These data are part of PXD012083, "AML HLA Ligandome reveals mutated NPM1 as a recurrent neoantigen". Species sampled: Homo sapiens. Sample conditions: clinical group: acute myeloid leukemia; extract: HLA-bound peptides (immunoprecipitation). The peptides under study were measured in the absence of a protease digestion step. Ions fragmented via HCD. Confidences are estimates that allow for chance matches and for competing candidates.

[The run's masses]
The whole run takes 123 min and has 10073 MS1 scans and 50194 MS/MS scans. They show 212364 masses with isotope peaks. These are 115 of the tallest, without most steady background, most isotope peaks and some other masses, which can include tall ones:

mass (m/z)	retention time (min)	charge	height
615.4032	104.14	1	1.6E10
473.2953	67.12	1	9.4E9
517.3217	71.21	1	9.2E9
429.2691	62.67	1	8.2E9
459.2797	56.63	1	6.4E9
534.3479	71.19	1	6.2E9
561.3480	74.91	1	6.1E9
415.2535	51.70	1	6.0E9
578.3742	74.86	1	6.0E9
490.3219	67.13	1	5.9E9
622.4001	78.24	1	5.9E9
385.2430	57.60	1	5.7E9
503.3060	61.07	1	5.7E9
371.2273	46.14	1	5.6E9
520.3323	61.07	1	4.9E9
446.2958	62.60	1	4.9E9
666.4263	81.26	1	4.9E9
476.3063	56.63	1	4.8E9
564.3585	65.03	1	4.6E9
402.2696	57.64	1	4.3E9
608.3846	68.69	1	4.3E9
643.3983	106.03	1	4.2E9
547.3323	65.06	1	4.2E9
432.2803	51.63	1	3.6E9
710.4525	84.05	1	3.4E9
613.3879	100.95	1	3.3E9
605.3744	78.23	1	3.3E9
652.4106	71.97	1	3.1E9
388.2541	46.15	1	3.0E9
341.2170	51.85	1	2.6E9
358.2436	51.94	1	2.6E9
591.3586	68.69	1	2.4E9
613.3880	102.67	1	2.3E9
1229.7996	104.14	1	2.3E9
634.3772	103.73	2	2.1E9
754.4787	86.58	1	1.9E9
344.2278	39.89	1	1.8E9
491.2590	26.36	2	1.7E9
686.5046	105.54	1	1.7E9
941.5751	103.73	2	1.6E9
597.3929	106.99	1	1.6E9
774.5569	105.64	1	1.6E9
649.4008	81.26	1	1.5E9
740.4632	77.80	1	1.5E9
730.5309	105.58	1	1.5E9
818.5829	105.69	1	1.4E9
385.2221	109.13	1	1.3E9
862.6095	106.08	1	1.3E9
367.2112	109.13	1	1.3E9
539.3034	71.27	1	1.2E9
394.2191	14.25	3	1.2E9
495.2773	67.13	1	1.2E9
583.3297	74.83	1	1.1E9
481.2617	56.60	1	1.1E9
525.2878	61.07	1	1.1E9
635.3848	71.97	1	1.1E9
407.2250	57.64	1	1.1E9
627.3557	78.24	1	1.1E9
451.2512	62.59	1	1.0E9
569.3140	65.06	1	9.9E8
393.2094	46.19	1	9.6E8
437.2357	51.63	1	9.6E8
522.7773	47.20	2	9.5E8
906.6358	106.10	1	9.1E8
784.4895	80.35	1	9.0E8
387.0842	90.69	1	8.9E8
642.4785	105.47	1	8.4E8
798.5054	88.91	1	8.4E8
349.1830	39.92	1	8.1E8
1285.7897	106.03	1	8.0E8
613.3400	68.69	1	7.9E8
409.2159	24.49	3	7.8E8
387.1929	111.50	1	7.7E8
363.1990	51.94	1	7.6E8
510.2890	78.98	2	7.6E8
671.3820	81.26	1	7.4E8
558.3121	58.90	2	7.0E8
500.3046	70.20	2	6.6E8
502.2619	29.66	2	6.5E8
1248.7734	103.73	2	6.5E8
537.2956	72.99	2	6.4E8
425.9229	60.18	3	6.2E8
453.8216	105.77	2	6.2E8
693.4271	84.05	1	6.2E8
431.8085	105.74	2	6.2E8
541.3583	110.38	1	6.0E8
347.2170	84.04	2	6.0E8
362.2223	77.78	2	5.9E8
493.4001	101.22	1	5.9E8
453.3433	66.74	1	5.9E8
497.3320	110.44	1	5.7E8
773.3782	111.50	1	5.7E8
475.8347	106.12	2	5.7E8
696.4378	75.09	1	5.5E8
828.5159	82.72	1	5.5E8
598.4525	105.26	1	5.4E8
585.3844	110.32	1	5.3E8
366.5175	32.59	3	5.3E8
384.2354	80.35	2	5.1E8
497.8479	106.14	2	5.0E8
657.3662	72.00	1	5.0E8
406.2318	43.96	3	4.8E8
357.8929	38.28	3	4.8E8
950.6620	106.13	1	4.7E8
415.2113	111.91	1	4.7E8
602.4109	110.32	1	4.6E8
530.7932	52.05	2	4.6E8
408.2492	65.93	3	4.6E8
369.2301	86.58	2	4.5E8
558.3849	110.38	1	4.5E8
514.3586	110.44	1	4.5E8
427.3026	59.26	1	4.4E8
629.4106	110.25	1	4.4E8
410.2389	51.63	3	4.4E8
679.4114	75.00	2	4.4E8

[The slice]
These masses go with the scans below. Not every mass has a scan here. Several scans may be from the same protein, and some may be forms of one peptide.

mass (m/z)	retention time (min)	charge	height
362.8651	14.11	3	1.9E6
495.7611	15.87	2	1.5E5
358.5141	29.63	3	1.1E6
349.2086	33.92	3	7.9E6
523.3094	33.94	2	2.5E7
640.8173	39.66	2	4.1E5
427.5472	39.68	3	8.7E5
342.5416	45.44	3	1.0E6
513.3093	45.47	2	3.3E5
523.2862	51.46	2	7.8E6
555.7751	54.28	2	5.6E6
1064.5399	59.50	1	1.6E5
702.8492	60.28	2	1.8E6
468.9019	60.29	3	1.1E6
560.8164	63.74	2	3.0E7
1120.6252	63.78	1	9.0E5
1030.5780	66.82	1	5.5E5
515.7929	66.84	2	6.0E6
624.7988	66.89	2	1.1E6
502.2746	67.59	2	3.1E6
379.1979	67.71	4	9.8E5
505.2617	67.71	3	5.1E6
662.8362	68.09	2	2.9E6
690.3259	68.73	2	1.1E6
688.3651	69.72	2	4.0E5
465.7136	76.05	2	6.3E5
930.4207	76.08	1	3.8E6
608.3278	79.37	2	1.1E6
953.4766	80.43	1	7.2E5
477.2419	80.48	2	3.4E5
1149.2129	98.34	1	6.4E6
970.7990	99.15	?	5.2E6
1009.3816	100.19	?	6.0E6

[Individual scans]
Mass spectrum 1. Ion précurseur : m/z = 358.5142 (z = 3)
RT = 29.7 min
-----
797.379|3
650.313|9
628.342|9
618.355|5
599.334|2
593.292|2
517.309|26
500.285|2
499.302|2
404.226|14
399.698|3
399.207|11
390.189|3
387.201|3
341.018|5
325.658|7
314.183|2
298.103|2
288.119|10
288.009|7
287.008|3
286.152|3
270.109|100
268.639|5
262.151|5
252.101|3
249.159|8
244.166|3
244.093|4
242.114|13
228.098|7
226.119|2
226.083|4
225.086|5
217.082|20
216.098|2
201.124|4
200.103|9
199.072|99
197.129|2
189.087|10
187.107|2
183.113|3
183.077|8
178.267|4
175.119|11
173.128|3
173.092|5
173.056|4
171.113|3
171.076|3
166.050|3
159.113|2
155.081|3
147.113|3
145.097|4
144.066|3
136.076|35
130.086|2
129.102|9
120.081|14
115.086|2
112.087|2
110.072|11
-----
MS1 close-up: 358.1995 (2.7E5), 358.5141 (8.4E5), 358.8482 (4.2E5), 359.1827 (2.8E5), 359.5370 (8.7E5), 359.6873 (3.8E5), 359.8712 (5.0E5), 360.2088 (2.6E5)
Fragment ions:
- 175.119: y1 +R
- 262.151: y2 +S
- 399.207: y3 +H
- 268.639: y4++ +H
- 593.292: y5 +G
- 650.313: y6 +G
- 325.658: y6++
- 797.379: y7 +F
- 390.189: y7-H2O++
- 249.159: a2
- 110.072: H immonium
- 112.087: R-NH3 immonium
- 120.081: F immonium
- 136.076: Y immonium
Leading candidate: YLFGGHHSR
Est. probability: 0.99

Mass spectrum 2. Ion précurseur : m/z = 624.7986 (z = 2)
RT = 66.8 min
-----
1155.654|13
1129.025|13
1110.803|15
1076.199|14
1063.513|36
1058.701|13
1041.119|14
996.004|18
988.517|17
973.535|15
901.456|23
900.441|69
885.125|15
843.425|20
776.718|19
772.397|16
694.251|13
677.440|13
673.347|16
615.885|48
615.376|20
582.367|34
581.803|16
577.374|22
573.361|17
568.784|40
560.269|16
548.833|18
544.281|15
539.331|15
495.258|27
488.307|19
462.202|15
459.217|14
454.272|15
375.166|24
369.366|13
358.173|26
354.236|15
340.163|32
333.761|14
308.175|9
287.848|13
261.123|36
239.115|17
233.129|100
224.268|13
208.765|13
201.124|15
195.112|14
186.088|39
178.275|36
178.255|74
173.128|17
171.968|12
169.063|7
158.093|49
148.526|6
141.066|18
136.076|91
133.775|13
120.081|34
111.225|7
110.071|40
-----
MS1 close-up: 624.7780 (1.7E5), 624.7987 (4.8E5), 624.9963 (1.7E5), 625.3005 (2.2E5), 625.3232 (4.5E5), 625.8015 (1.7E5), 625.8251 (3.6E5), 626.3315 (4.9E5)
Fragment ions:
- 544.281: y4
- 772.397: y6 +LD
- 843.425: y7 +A
- 900.441: y8 +G
- 1063.513: y9 +Y
- 186.088: b2 +NA
- 169.063: b2-NH3
- 158.093: a2
- 136.076: Y immonium
Leading candidate: NAYGALDAYYK
Est. probability: 0.99

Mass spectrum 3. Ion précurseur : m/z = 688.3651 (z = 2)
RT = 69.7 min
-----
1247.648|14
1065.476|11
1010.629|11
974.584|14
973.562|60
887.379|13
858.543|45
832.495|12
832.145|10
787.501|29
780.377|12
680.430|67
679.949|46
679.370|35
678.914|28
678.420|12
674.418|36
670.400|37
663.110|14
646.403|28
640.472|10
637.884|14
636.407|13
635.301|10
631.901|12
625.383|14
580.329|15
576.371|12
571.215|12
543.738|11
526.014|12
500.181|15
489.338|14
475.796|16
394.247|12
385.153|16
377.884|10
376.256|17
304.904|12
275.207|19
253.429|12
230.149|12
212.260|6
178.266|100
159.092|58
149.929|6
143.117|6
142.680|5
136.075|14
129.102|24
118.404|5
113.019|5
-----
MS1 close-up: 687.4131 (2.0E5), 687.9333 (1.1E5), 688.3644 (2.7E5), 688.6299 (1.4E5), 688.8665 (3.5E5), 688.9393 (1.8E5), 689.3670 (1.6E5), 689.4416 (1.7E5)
Fragment ions:
- 275.207: y2 +KK
- 376.256: y3 +T
- 489.338: y4 +I
- 674.418: y6 +NA
- 787.501: y7 +L
- 858.543: y8 +A
- 973.562: y9 +D
- 580.329: y10++ +W
- 887.379: b8
- 129.102: y1-H2O
- 385.153: b3-H2O
- 500.181: b4-H2O
- 571.215: b5-H2O
- 679.370: prec-H2O++
- 159.092: W immonium
Leading candidate: ESWDALNAITKK
Est. probability: 0.99

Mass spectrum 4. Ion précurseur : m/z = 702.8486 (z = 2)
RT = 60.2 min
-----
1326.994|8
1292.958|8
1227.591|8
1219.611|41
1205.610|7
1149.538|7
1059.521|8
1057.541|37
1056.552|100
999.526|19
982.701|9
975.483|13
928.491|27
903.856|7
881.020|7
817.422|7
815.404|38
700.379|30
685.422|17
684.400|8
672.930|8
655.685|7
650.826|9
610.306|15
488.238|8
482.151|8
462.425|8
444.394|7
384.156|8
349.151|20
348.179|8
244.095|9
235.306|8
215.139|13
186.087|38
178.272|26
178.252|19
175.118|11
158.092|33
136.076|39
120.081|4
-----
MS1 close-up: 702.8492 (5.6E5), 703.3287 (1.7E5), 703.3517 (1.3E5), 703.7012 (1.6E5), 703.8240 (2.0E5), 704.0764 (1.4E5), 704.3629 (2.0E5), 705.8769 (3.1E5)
Against scan 2, this peptide measures about 156.10 Da heavier. Shared peaks include scan 2's b2. Moved by the same mass: scan 2's y4 to 700.379 (y5 here), y6 to 928.491 (y7 here), y7 to 999.526 (y8 here), y8 to 1056.552 (y9 here), y9 to 1219.611 (y10 here).
Fragment ions:
- 175.118: y1 +R
- 700.379: y5
- 815.404: y6 +D
- 928.491: y7 +L
- 999.526: y8 +A
- 1056.552: y9 +G
- 1219.611: y10 +Y
- 610.306: y10++
- 186.087: b2 +NA
- 349.151: b3 +Y
- 158.092: a2
- 136.076: Y immonium
Leading candidate: NAYGALDAYYKR
Est. probability: 0.99

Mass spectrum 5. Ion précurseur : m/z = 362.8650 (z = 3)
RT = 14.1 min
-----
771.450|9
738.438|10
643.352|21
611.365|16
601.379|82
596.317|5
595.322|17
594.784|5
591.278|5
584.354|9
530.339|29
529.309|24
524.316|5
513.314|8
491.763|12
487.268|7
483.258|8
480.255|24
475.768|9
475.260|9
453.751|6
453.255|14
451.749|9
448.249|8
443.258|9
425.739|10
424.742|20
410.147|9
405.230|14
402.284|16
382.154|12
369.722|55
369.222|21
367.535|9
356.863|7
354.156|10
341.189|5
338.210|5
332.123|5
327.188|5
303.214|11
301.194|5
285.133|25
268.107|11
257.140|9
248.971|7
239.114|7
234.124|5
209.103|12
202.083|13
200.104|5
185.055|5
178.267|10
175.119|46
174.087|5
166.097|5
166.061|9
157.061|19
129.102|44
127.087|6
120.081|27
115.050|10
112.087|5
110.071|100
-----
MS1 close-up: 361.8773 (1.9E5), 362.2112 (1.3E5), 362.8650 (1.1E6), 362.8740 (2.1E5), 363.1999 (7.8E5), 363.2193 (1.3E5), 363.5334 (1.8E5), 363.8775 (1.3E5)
Fragment ions:
- 175.119: y1 +R
- 303.214: y2 +K
- 402.284: y3 +V
- 530.339: y4 +Q
- 601.379: y5 +A
- 301.194: y5++
- 738.438: y6 +H
- 369.722: y6++
- 443.258: y7++ +F
- 202.083: b2 +SN
- 513.314: y4-NH3
- 584.354: y5-NH3
- 491.763: y8-NH3++
- 185.055: b2-NH3
- 332.123: b3-NH3
- 174.087: a2
- 356.863: prec-H2O+++
- 200.104: AQ internal
- 209.103: HA internal
- 257.140: FH-CO internal
- 285.133: FH internal
- 110.071: H immonium
- 112.087: R-NH3 immonium
- 120.081: F immonium
Leading candidate: SNFHAQVKR
Est. probability: 0.99

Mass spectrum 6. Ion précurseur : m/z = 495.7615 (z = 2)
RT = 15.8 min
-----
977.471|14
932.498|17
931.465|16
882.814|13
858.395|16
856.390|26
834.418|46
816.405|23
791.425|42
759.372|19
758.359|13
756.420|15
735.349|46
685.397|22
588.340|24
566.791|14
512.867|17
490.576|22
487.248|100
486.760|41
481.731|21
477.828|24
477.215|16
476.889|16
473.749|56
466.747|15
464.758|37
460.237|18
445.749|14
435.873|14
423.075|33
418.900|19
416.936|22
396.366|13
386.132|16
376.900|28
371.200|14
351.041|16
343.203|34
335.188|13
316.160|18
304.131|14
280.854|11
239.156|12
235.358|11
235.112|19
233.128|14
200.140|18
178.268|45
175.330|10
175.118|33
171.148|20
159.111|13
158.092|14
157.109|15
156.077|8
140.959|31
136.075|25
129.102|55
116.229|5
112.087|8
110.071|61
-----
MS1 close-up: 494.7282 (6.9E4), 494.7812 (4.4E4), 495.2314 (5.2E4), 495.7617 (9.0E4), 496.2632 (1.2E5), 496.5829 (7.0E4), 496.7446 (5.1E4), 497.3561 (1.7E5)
Fragment ions:
- 175.118: y1 +R
- 735.349: y7
- 834.418: y8 +V
- 460.237: b4
- 816.405: b8
- 157.109: y1-H2O
- 158.092: y1-NH3
- 316.160: y3-NH3
- 486.760: prec-H2O++
- 487.248: prec-NH3++
- 304.131: VCT internal
- 112.087: R-NH3 immonium
Leading candidate: RVCTPTTGR
Est. probability: 0.99

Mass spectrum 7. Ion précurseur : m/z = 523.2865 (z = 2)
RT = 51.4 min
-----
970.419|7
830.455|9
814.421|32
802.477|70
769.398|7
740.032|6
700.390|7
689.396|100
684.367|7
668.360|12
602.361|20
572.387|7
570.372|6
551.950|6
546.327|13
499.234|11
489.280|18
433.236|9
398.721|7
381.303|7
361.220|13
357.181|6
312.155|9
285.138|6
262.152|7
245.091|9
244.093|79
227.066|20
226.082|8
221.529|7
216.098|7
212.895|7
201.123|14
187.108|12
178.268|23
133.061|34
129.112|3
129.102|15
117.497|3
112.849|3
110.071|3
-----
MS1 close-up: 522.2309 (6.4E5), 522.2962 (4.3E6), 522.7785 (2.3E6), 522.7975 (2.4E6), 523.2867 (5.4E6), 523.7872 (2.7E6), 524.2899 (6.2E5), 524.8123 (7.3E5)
Fragment ions:
- 262.152: y2 +SR
- 361.220: y3 +V
- 489.280: y4 +Q
- 602.361: y5 +L
- 689.396: y6 +S
- 802.477: y7 +I
- 244.093: b2 +DQ
- 357.181: b3 +I
- 226.082: b2-H2O
- 227.066: b2-NH3
- 216.098: a2
- 187.108: VS internal
- 201.123: IS internal
Leading candidate: DQISLQVSR
Est. probability: 0.99

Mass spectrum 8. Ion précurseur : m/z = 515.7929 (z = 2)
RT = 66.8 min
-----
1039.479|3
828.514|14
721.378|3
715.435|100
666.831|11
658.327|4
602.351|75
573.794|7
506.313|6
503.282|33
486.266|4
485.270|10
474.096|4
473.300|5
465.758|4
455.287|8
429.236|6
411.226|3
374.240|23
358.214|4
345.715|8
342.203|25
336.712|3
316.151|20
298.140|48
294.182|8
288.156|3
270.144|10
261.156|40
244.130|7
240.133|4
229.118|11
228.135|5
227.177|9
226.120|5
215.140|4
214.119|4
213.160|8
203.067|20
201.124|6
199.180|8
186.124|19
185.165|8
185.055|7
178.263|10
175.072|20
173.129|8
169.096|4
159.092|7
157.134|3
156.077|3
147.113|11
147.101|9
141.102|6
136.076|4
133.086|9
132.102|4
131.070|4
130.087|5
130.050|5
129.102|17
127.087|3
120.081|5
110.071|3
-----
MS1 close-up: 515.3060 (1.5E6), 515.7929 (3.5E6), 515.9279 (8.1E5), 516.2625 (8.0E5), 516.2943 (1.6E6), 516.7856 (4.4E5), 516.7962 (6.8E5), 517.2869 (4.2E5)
Fragment ions:
- 147.113: y1 +K
- 261.156: y2 +N
- 374.240: y3 +I
- 503.282: y4 +E
- 602.351: y5 +V
- 715.435: y6 +L
- 828.514: y7 +I
- 203.067: b2 +DS
- 316.151: b3 +I
- 429.236: b4 +L
- 129.102: y1-H2O
- 130.087: y1-NH3
- 244.130: y2-NH3
- 485.270: y4-H2O
- 185.055: b2-H2O
- 298.140: b3-H2O
- 411.226: b4-H2O
- 175.072: a2
- 288.156: a3
- 173.129: SI-CO internal
- 185.165: LV-CO internal
- 199.180: IL-CO internal
- 201.124: SI internal
- 213.160: LV internal
- 227.177: IL internal
- 228.135: IN internal
- 229.118: VE internal
- 342.203: LVE internal
- 455.287: ILVE internal
Leading candidate: DSILVEINK
Est. probability: 0.99

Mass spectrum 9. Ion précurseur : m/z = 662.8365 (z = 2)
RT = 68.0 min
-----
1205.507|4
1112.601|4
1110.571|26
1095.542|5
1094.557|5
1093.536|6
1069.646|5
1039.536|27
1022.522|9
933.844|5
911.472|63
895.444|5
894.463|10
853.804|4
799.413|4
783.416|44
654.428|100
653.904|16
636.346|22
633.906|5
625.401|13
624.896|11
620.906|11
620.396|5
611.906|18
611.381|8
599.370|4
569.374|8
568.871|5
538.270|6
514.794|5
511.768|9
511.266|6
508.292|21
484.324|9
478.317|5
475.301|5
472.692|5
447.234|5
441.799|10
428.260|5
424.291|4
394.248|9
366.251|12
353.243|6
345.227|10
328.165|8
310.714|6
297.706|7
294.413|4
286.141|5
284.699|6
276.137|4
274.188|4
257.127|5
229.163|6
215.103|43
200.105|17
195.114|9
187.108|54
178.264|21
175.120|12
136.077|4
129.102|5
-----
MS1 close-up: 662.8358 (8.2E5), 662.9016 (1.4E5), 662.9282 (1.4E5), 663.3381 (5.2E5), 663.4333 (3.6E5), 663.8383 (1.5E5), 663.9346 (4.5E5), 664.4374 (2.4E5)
Fragment ions:
- 175.120: y1 +R
- 274.188: y2 +V
- 345.227: y3 +A
- 508.292: y4 +Y
- 636.346: y5 +Q
- 783.416: y6 +F
- 911.472: y7 +Q
- 1039.536: y8 +Q
- 1110.571: y9 +A
- 215.103: b2 +DV
- 286.141: b3 +A
- 1093.536: y9-NH3
- 187.108: a2
- 200.105: AQ internal
- 257.127: QQ internal
- 276.137: QF internal
- 328.165: AQQ internal
- 136.077: Y immonium
Leading candidate: DVAQQFQYAVR
Est. probability: 0.99

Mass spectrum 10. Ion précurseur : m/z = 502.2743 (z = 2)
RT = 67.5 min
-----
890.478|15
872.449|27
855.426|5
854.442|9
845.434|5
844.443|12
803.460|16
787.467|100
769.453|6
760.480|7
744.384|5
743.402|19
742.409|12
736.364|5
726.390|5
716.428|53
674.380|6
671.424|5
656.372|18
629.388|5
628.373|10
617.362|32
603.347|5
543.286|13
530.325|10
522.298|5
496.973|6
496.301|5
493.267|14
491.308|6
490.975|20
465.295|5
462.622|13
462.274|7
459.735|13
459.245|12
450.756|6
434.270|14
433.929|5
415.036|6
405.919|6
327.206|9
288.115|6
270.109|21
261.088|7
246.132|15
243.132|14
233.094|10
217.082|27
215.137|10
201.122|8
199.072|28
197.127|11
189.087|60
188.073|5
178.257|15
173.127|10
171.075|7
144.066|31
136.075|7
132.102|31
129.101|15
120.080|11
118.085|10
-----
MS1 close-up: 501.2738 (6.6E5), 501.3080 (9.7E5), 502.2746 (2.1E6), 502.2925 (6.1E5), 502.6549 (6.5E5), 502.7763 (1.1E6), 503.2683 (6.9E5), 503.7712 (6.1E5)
Fragment ions:
- 132.102: y1 +L
- 617.362: y5
- 716.428: y6 +V
- 787.467: y7 +A
- 217.082: b2 +DT
- 288.115: b3 +A
- 543.286: b5 +VR
- 656.372: b6 +L
- 743.402: b7 +S
- 872.449: b8 +E
- 243.132: y2-H2O
- 769.453: y7-H2O
- 199.072: b2-H2O
- 270.109: b3-H2O
- 854.442: b8-H2O
- 855.426: b8-NH3
- 189.087: a2
- 628.373: a6
- 493.267: prec-H2O++
- 173.127: LS-CO internal
- 201.122: LS internal
Leading candidate: DTAVRLSEL
Est. probability: 0.99

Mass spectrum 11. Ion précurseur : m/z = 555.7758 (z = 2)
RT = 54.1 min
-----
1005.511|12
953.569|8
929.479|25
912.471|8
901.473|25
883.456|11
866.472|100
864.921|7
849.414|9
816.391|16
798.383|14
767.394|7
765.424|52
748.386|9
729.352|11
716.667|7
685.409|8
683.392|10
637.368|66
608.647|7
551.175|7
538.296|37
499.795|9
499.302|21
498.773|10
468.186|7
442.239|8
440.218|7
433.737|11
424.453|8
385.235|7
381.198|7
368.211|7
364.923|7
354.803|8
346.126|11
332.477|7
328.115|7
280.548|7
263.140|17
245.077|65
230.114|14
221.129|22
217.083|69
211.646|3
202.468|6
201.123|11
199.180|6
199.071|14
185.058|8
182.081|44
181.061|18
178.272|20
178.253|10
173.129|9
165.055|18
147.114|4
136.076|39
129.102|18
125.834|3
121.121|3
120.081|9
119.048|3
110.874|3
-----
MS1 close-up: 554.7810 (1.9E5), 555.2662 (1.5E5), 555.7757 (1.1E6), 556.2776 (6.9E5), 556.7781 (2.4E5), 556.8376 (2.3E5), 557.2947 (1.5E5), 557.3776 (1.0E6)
Fragment ions:
- 182.081: y1 +Y
- 538.296: y4 +RSL
- 637.368: y5 +V
- 765.424: y6 +Q
- 866.472: y7 +T
- 433.737: y7++
- 245.077: b2 +DE
- 346.126: b3 +T
- 729.352: b6 +QVR
- 816.391: b7 +S
- 929.479: b8 +L
- 328.115: b3-H2O
- 798.383: b7-H2O
- 217.083: a2
- 901.473: a8
- 173.129: SL-CO internal
- 201.123: SL internal
- 230.114: TQ internal
- 136.076: Y immonium
Leading candidate: DETQVRSLY
Est. probability: 0.99

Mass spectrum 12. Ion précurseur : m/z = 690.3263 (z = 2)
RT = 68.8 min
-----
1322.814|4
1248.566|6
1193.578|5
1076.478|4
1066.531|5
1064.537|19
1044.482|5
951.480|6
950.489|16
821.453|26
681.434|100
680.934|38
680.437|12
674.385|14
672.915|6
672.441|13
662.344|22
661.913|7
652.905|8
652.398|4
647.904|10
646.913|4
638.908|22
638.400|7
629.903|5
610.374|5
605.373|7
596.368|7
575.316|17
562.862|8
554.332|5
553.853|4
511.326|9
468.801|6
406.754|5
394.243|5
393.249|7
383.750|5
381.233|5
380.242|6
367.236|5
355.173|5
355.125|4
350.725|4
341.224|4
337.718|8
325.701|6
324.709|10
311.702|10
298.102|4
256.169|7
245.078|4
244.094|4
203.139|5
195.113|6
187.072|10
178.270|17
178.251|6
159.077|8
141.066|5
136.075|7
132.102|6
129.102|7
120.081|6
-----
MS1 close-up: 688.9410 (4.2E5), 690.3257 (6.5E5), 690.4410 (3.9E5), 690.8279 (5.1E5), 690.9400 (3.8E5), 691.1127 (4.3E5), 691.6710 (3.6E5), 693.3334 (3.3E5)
Fragment ions:
- 132.102: y1 +L
- 203.139: y2 +A
- 575.316: y5 +RDT
- 674.385: y6 +V
- 821.453: y7 +F
- 950.489: y8 +E
- 1064.537: y9 +N
- 1193.578: y10 +E
- 187.072: b2 +AD
- 1076.478: b9
- 1248.566: b11 +TA
- 298.102: b3-H2O
- 159.077: a2
- 120.081: F immonium
Leading candidate: ADENEFVRDTAL
Est. probability: 0.99

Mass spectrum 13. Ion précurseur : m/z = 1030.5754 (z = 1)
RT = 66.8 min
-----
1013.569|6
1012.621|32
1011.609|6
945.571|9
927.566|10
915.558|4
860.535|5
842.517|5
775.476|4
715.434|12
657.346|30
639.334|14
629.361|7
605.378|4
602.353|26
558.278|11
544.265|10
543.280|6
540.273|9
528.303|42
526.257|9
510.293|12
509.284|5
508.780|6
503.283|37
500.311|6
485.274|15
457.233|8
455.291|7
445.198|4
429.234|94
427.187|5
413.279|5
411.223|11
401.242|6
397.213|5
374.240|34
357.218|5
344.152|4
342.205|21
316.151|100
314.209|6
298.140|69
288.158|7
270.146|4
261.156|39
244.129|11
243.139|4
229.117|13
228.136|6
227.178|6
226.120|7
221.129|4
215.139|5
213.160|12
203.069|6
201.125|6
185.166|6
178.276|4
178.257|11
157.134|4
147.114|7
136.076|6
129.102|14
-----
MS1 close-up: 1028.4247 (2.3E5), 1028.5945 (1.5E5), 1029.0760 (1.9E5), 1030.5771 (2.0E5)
The same neutral mass as scan 8, at another charge and at about the same time. Shared peaks include that scan's b3, b4, y1, y2, y3, y4, y5 and y6.
Fragment ions:
- 147.114: y1 +K
- 261.156: y2 +N
- 374.240: y3 +I
- 503.283: y4 +E
- 602.353: y5 +V
- 715.434: y6 +L
- 915.558: y8 +SI
- 203.069: b2 +DS
- 316.151: b3 +I
- 429.234: b4 +L
- 528.303: b5 +V
- 657.346: b6 +E
- 129.102: y1-H2O
- 485.274: y4-H2O
- 411.223: b4-H2O
- 510.293: b5-H2O
- 639.334: b6-H2O
- 288.158: a3
- 401.242: a4
- 500.311: a5
- 185.166: LV-CO internal
- 201.125: SI internal
- 213.160: LV internal
- 228.136: IN internal
- 229.117: VE internal
- 314.209: SIL internal
- 342.205: LVE internal
- 413.279: SILV internal
Leading candidate: DSILVEINK
Est. probability: 0.99

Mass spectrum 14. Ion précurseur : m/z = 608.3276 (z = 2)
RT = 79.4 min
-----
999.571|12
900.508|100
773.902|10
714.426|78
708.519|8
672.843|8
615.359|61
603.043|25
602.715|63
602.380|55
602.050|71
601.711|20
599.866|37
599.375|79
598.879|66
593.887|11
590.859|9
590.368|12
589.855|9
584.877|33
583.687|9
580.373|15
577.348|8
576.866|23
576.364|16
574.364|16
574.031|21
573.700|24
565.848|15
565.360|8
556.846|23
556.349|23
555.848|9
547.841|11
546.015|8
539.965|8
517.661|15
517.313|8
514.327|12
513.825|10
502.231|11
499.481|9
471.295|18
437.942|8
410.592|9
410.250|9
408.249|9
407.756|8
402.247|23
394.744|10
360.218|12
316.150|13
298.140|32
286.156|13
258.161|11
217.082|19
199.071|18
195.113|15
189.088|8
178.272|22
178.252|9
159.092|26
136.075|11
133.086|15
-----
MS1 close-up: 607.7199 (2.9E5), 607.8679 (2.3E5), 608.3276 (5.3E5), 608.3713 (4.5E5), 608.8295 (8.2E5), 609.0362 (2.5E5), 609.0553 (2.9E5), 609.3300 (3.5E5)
Fragment ions:
- 402.247: y4
- 615.359: y6 +NV
- 714.426: y7 +V
- 900.508: y8 +W
- 999.571: y9 +V
- 217.082: b2 +DT
- 316.150: b3 +V
- 502.231: b4 +W
- 199.071: b2-H2O
- 298.140: b3-H2O
- 189.088: a2
- 159.092: W immonium
Leading candidate: DTVWVNVGGLR
Est. probability: 0.99

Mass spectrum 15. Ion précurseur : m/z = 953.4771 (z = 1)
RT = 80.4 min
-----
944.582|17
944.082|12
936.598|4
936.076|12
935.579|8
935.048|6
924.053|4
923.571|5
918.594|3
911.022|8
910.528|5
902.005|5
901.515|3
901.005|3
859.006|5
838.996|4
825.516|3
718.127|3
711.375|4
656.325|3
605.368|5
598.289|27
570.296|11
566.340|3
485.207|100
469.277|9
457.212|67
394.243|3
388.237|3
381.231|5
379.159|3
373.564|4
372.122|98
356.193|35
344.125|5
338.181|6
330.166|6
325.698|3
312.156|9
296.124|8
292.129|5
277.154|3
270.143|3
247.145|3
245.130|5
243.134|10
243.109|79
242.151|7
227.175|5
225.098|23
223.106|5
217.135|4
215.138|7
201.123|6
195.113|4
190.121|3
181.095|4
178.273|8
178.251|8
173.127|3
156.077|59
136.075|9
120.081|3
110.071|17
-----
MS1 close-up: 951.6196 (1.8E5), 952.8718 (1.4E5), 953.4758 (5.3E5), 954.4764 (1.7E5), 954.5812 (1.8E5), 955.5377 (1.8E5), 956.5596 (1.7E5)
Fragment ions:
- 156.077: y1 +H
- 243.109: y2 +S
- 356.193: y3 +I
- 469.277: y4 +I
- 372.122: b3 +(pyro)-QEM
- 485.207: b4 +L
- 598.289: b5 +I
- 711.375: b6 +I
- 225.098: y2-H2O
- 338.181: y3-H2O
- 344.125: a3
- 457.212: a4
- 570.296: a5
- 173.127: IS-CO internal
- 201.123: IS internal
- 217.135: ML-CO internal
- 227.175: LI internal
- 245.130: ML internal
- 110.071: H immonium
Leading candidate: (pyro)-QEMLIISH
Est. probability: 0.90

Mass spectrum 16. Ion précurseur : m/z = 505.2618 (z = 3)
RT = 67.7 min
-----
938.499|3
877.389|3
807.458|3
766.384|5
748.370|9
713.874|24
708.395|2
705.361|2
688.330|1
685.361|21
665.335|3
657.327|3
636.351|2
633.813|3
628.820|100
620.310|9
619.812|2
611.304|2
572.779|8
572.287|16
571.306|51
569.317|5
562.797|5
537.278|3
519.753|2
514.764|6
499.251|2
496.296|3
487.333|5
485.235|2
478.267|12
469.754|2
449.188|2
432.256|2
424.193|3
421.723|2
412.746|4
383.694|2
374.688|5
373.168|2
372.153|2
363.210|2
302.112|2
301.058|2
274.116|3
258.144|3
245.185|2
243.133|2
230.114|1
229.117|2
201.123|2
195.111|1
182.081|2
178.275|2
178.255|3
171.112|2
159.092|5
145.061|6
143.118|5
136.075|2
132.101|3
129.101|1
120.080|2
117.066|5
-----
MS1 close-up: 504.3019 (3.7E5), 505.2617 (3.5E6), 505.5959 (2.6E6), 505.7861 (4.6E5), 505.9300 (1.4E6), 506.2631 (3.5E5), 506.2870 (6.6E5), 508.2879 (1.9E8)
Fragment ions:
- 132.101: y1 +L
- 432.256: y4 +GRS
- 569.317: y5 +H
- 363.210: y6++ +R
- 412.746: y7++ +V
- 478.267: y8++ +M
- 571.306: y9++ +W
- 628.820: y10++ +D
- 685.361: y11++ +I
- 713.874: y12++ +G
- 145.061: b2 +SG
- 258.144: b3 +I
- 373.168: b4 +D
- 201.123: y2-H2O
- 708.395: y6-NH3
- 807.458: y7-NH3
- 938.499: y8-NH3
- 469.754: y8-NH3++
- 562.797: y9-NH3++
- 619.812: y10-H2O++
- 620.310: y10-NH3++
- 705.361: y12-NH3++
- 117.066: a2
- 499.251: prec-H2O+++
- 143.118: GI-CO internal
- 171.112: GI internal
- 229.117: ID internal
- 274.116: DW-CO internal
- 302.112: DW internal
- 159.092: W immonium
Leading candidate: SGIDWMVRHGRSL
Est. probability: 0.99

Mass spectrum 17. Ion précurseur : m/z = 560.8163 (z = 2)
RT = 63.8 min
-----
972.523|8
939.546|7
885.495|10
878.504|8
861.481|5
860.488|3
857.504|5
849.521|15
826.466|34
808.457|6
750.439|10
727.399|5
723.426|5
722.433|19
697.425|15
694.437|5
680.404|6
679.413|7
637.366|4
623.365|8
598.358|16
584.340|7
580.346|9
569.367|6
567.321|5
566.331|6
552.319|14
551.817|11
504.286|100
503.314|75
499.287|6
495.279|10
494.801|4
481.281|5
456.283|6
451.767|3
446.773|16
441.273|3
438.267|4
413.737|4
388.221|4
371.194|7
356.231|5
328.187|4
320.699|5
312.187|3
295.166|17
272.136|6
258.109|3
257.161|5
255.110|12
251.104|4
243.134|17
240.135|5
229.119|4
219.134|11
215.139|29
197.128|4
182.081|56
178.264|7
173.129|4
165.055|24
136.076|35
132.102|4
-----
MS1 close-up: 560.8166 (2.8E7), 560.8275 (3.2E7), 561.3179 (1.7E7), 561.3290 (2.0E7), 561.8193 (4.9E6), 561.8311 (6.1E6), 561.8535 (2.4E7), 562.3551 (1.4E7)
Fragment ions:
- 182.081: y1 +Y
- 295.166: y2 +L
- 750.439: y6
- 878.504: y7 +Q
- 243.134: b2 +LE
- 371.194: b3 +Q
- 499.287: b4 +K
- 598.358: b5 +V
- 697.425: b6 +V
- 826.466: b7 +E
- 413.737: b7++
- 939.546: b8 +L
- 860.488: y7-H2O
- 861.481: y7-NH3
- 481.281: b4-H2O
- 580.346: b5-H2O
- 679.413: b6-H2O
- 680.404: b6-NH3
- 808.457: b7-H2O
- 215.139: a2
- 551.817: prec-H2O++
- 229.119: VE internal
- 257.161: QK internal
- 258.109: EQ internal
- 328.187: VVE internal
- 356.231: QKV internal
- 441.273: VVEL internal
- 456.283: KVVE internal
- 136.076: Y immonium
- 552.319: prec-H2O++ iso1
Leading candidate: LEQKVVELY
Est. probability: 0.99

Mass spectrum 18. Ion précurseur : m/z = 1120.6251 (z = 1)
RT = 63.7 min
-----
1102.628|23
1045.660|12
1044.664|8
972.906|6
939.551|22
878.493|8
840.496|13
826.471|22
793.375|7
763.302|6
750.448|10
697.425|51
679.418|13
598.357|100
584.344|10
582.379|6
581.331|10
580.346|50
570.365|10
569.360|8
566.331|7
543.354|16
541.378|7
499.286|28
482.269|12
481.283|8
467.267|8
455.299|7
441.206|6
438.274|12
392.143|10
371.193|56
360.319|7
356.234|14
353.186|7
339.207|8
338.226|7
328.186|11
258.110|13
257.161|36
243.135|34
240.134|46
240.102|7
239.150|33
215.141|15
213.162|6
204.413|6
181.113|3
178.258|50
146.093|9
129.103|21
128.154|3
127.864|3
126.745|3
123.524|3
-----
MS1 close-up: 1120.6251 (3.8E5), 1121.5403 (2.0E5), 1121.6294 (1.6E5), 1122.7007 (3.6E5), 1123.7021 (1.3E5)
The same neutral mass as scan 17, in a different charge state and at about the same time. Shared peaks include scan 17's b3, b4, b5, b6, b7, b8, y6 and y7.
Fragment ions:
- 750.448: y6
- 878.493: y7 +Q
- 243.135: b2 +LE
- 371.193: b3 +Q
- 499.286: b4 +K
- 598.357: b5 +V
- 697.425: b6 +V
- 826.471: b7 +E
- 939.551: b8 +L
- 481.283: b4-H2O
- 580.346: b5-H2O
- 581.331: b5-NH3
- 679.418: b6-H2O
- 215.141: a2
- 570.365: a5
- 1102.628: prec-H2O
- 257.161: QK internal
- 258.110: EQ internal
- 328.186: VVE internal
- 455.299: QKVV internal
Leading candidate: LEQKVVELY
Est. probability: 0.99

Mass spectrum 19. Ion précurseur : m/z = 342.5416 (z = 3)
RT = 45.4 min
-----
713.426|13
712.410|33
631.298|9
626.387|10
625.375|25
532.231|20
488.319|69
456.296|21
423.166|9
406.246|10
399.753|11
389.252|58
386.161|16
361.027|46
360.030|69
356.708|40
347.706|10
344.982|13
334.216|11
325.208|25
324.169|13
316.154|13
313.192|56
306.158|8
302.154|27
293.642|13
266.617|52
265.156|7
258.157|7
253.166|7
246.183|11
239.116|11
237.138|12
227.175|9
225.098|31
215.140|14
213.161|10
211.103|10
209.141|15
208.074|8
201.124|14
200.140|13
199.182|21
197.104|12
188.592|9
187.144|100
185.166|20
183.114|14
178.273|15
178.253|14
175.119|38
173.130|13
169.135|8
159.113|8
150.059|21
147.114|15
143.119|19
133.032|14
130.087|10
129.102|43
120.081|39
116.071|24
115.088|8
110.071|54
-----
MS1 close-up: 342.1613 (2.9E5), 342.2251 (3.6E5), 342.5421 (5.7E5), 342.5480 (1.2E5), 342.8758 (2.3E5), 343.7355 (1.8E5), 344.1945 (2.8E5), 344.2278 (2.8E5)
Fragment ions:
- 175.119: y1 +R
- 389.252: y3 +TL
- 488.319: y4 +V
- 625.375: y5 +H
- 313.192: y5++
- 712.410: y6 +S
- 356.708: y6++
- 406.246: y7++ +V
- 215.140: b2 +TL
- 347.706: y6-H2O++
- 187.144: a2
- 306.158: VSH-H2O internal
- 324.169: VSH internal
- 110.071: H immonium
Leading candidate: TLVSHVTLR
Est. probability: 0.99

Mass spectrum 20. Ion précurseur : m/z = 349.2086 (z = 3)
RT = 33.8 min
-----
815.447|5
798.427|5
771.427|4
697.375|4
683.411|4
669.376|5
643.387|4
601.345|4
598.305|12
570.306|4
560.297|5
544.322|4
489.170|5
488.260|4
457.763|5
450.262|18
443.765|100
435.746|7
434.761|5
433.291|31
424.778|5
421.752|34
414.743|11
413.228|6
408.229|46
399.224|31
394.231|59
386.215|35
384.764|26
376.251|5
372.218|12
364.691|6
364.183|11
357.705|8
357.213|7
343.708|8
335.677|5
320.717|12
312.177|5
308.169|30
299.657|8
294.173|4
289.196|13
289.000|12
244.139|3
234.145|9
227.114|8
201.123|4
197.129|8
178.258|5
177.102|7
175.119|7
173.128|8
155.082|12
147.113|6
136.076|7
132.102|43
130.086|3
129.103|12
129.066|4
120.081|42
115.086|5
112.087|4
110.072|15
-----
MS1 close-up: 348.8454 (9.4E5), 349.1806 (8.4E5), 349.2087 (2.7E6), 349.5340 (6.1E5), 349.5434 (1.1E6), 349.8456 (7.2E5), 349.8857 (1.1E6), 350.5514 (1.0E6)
Fragment ions:
- 132.102: y1 +L
- 244.139: b2 +SR
- 308.169: b5++ +SQR
- 357.705: b6++ +V
- 815.447: b7 +T
- 408.229: b7++
- 457.763: b8++ +V
- 227.114: b2-NH3
- 598.305: b5-NH3
- 299.657: b5-NH3++
- 697.375: b6-NH3
- 798.427: b7-NH3
- 399.224: b7-H2O++
- 112.087: R-NH3 immonium
Leading candidate: SRSQRVTVL
Est. probability: 0.99

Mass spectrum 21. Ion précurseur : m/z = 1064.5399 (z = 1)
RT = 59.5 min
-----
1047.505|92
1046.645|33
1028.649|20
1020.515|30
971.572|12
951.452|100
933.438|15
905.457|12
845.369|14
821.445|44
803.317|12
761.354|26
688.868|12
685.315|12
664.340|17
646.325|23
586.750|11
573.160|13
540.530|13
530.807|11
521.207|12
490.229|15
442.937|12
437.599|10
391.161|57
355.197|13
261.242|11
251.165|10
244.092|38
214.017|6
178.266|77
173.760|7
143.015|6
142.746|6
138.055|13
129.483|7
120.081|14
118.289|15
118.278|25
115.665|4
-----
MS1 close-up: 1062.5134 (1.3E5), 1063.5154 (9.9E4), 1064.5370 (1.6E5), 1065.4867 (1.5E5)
Fragment ions:
- 821.445: y7
- 244.092: b2 +NE
- 391.161: b3 +F
- 490.229: b4 +V
- 646.325: b5 +R
- 761.354: b6 +D
- 933.438: b8 +TA
- 845.369: b7-NH3
- 1047.505: prec-NH3
- 120.081: F immonium
Leading candidate: NEFVRDTAL
Est. probability: 0.99

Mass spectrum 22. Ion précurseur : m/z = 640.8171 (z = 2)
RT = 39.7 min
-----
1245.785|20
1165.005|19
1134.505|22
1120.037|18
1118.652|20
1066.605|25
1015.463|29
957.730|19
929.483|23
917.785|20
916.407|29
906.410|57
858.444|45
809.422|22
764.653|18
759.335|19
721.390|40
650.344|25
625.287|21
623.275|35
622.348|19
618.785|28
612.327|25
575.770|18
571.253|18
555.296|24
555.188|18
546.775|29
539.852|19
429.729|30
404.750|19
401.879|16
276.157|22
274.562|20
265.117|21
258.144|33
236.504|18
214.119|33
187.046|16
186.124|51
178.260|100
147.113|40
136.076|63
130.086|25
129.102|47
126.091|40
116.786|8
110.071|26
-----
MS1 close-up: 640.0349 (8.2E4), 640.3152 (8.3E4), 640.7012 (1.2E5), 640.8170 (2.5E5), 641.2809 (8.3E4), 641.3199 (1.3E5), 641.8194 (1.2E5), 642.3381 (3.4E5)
Fragment ions:
- 147.113: y1 +K
- 276.157: y2 +E
- 650.344: y6
- 721.390: y7 +A
- 858.444: y8 +H
- 429.729: y8++
- 929.483: y9 +A
- 546.775: y10++ +Y
- 759.335: b8
- 906.410: b9 +F
- 1134.505: b11 +VE
- 129.102: y1-H2O
- 130.086: y1-NH3
- 258.144: y2-H2O
- 110.071: H immonium
- 136.076: Y immonium
Leading candidate: STYAHAGAFVEK
Est. probability: 0.99

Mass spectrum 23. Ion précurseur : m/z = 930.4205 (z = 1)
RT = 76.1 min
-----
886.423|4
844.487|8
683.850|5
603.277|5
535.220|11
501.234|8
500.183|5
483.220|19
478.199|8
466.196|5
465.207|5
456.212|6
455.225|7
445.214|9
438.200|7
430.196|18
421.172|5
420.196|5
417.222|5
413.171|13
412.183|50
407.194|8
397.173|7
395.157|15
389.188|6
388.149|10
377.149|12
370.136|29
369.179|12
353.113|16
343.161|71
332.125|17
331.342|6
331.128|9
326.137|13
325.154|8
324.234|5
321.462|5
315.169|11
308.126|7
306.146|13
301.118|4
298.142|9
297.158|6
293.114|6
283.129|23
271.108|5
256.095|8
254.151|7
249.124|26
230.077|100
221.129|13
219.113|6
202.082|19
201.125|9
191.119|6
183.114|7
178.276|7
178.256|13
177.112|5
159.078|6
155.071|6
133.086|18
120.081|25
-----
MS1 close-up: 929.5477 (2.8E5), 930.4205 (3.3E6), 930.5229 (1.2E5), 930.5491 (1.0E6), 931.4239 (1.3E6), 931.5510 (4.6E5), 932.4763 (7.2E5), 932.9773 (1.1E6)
Fragment ions:
- 283.129: y2 +TY
- 230.077: b2 +ND
- 343.161: b3 +I
- 430.196: b4 +S
- 501.234: b5 +A
- 412.183: b4-H2O
- 413.171: b4-NH3
- 483.220: b5-H2O
- 202.082: a2
- 315.169: a3
- 159.078: SA internal
- 183.114: IS-H2O internal
- 191.119: AF-CO internal
- 201.125: IS internal
- 219.113: AF internal
- 221.129: FT-CO internal
- 249.124: FT internal
- 306.146: SAF internal
- 407.194: SAFT internal
- 120.081: F immonium
Leading candidate: NDISAFTY
Est. probability: 0.90
Alternative assignments: DNISFYAT 0.05
Different peptides fit this precursor.

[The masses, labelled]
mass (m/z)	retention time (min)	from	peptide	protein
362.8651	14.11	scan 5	SNFHAQVKR	RSBN1L
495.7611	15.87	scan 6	RVCTPTTGR	THUMPD3
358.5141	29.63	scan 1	YLFGGHHSR	KLHDC2
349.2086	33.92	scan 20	SRSQRVTVL	TASL
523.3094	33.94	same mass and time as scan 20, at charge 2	SRSQRVTVL	TASL
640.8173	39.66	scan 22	STYAHAGAFVEK	SLC12A7
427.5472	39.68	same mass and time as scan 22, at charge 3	STYAHAGAFVEK	SLC12A7
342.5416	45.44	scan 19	TLVSHVTLR	GCN1
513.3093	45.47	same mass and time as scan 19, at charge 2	TLVSHVTLR	GCN1
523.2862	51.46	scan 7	DQISLQVSR	TASL
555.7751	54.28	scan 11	DETQVRSLY	TASL
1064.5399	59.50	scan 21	NEFVRDTAL	GCN1
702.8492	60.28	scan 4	NAYGALDAYYKR	RBM4
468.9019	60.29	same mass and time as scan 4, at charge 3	NAYGALDAYYKR	RBM4
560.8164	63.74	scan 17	LEQKVVELY	TASL
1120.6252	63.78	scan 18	LEQKVVELY	TASL
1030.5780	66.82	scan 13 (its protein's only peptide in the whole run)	DSILVEINK	PLXNB2 (rests on one peptide)
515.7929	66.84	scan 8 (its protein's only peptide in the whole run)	DSILVEINK	PLXNB2 (rests on one peptide)
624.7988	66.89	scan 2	NAYGALDAYYK	RBM4
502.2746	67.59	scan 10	DTAVRLSEL	TUBGCP3
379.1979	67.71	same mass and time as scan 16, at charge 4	SGIDWMVRHGRSL	GCN1
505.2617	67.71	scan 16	SGIDWMVRHGRSL	GCN1
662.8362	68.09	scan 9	DVAQQFQYAVR	TUBGCP3
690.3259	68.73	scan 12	ADENEFVRDTAL	GCN1
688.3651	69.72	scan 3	ESWDALNAITKK	GCN1
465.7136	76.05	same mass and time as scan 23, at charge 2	NDISAFTY	SLC12A7
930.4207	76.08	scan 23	NDISAFTY	SLC12A7
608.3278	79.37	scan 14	DTVWVNVGGLR	THUMPD3
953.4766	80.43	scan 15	(pyro)-QEMLIISH	GCN1
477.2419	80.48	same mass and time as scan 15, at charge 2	(pyro)-QEMLIISH	GCN1
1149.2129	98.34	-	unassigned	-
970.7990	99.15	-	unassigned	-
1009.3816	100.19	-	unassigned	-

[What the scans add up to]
- Scans 2 and 4: 2 peptides of RNA-binding protein 4 (RBM4, Q9BWF3). These scans cover residues 213-224 of its 364 residues.
- Scans 3, 12, 15, 16, 19 and 21: 6 peptides of Stalled ribosome sensor GCN1 (GCN1, Q92616). These scans cover residues 668-675, 918-926, 1787-1798, 2211-2222 and 2475-2487 of its 2671 residues.
- Scans 6 and 14: 2 peptides of tRNA (guanine(6)-N(2))-methyltransferase THUMP3 (THUMPD3, Q9BV44). These scans cover residues 432-440 and 466-476 of its 507 residues.
- Scans 7, 11, 17, 18 and 20: 4 peptides of TLR adapter interacting with SLC15A4 on the lysosome (TASL, Q9HAI6). These scans cover residues 47-55, 76-84, 214-222 and 250-258 of its 301 residues.
- Scans 9 and 10: 2 peptides of Gamma-tubulin complex component 3 (TUBGCP3, Q96CW5). These scans cover residues 27-37 and 289-297 of its 907 residues.
- Scans 22 and 23: 2 peptides of Solute carrier family 12 member 7 (SLC12A7, Q9Y666). These scans cover residues 381-392 and 916-923 of its 1083 residues.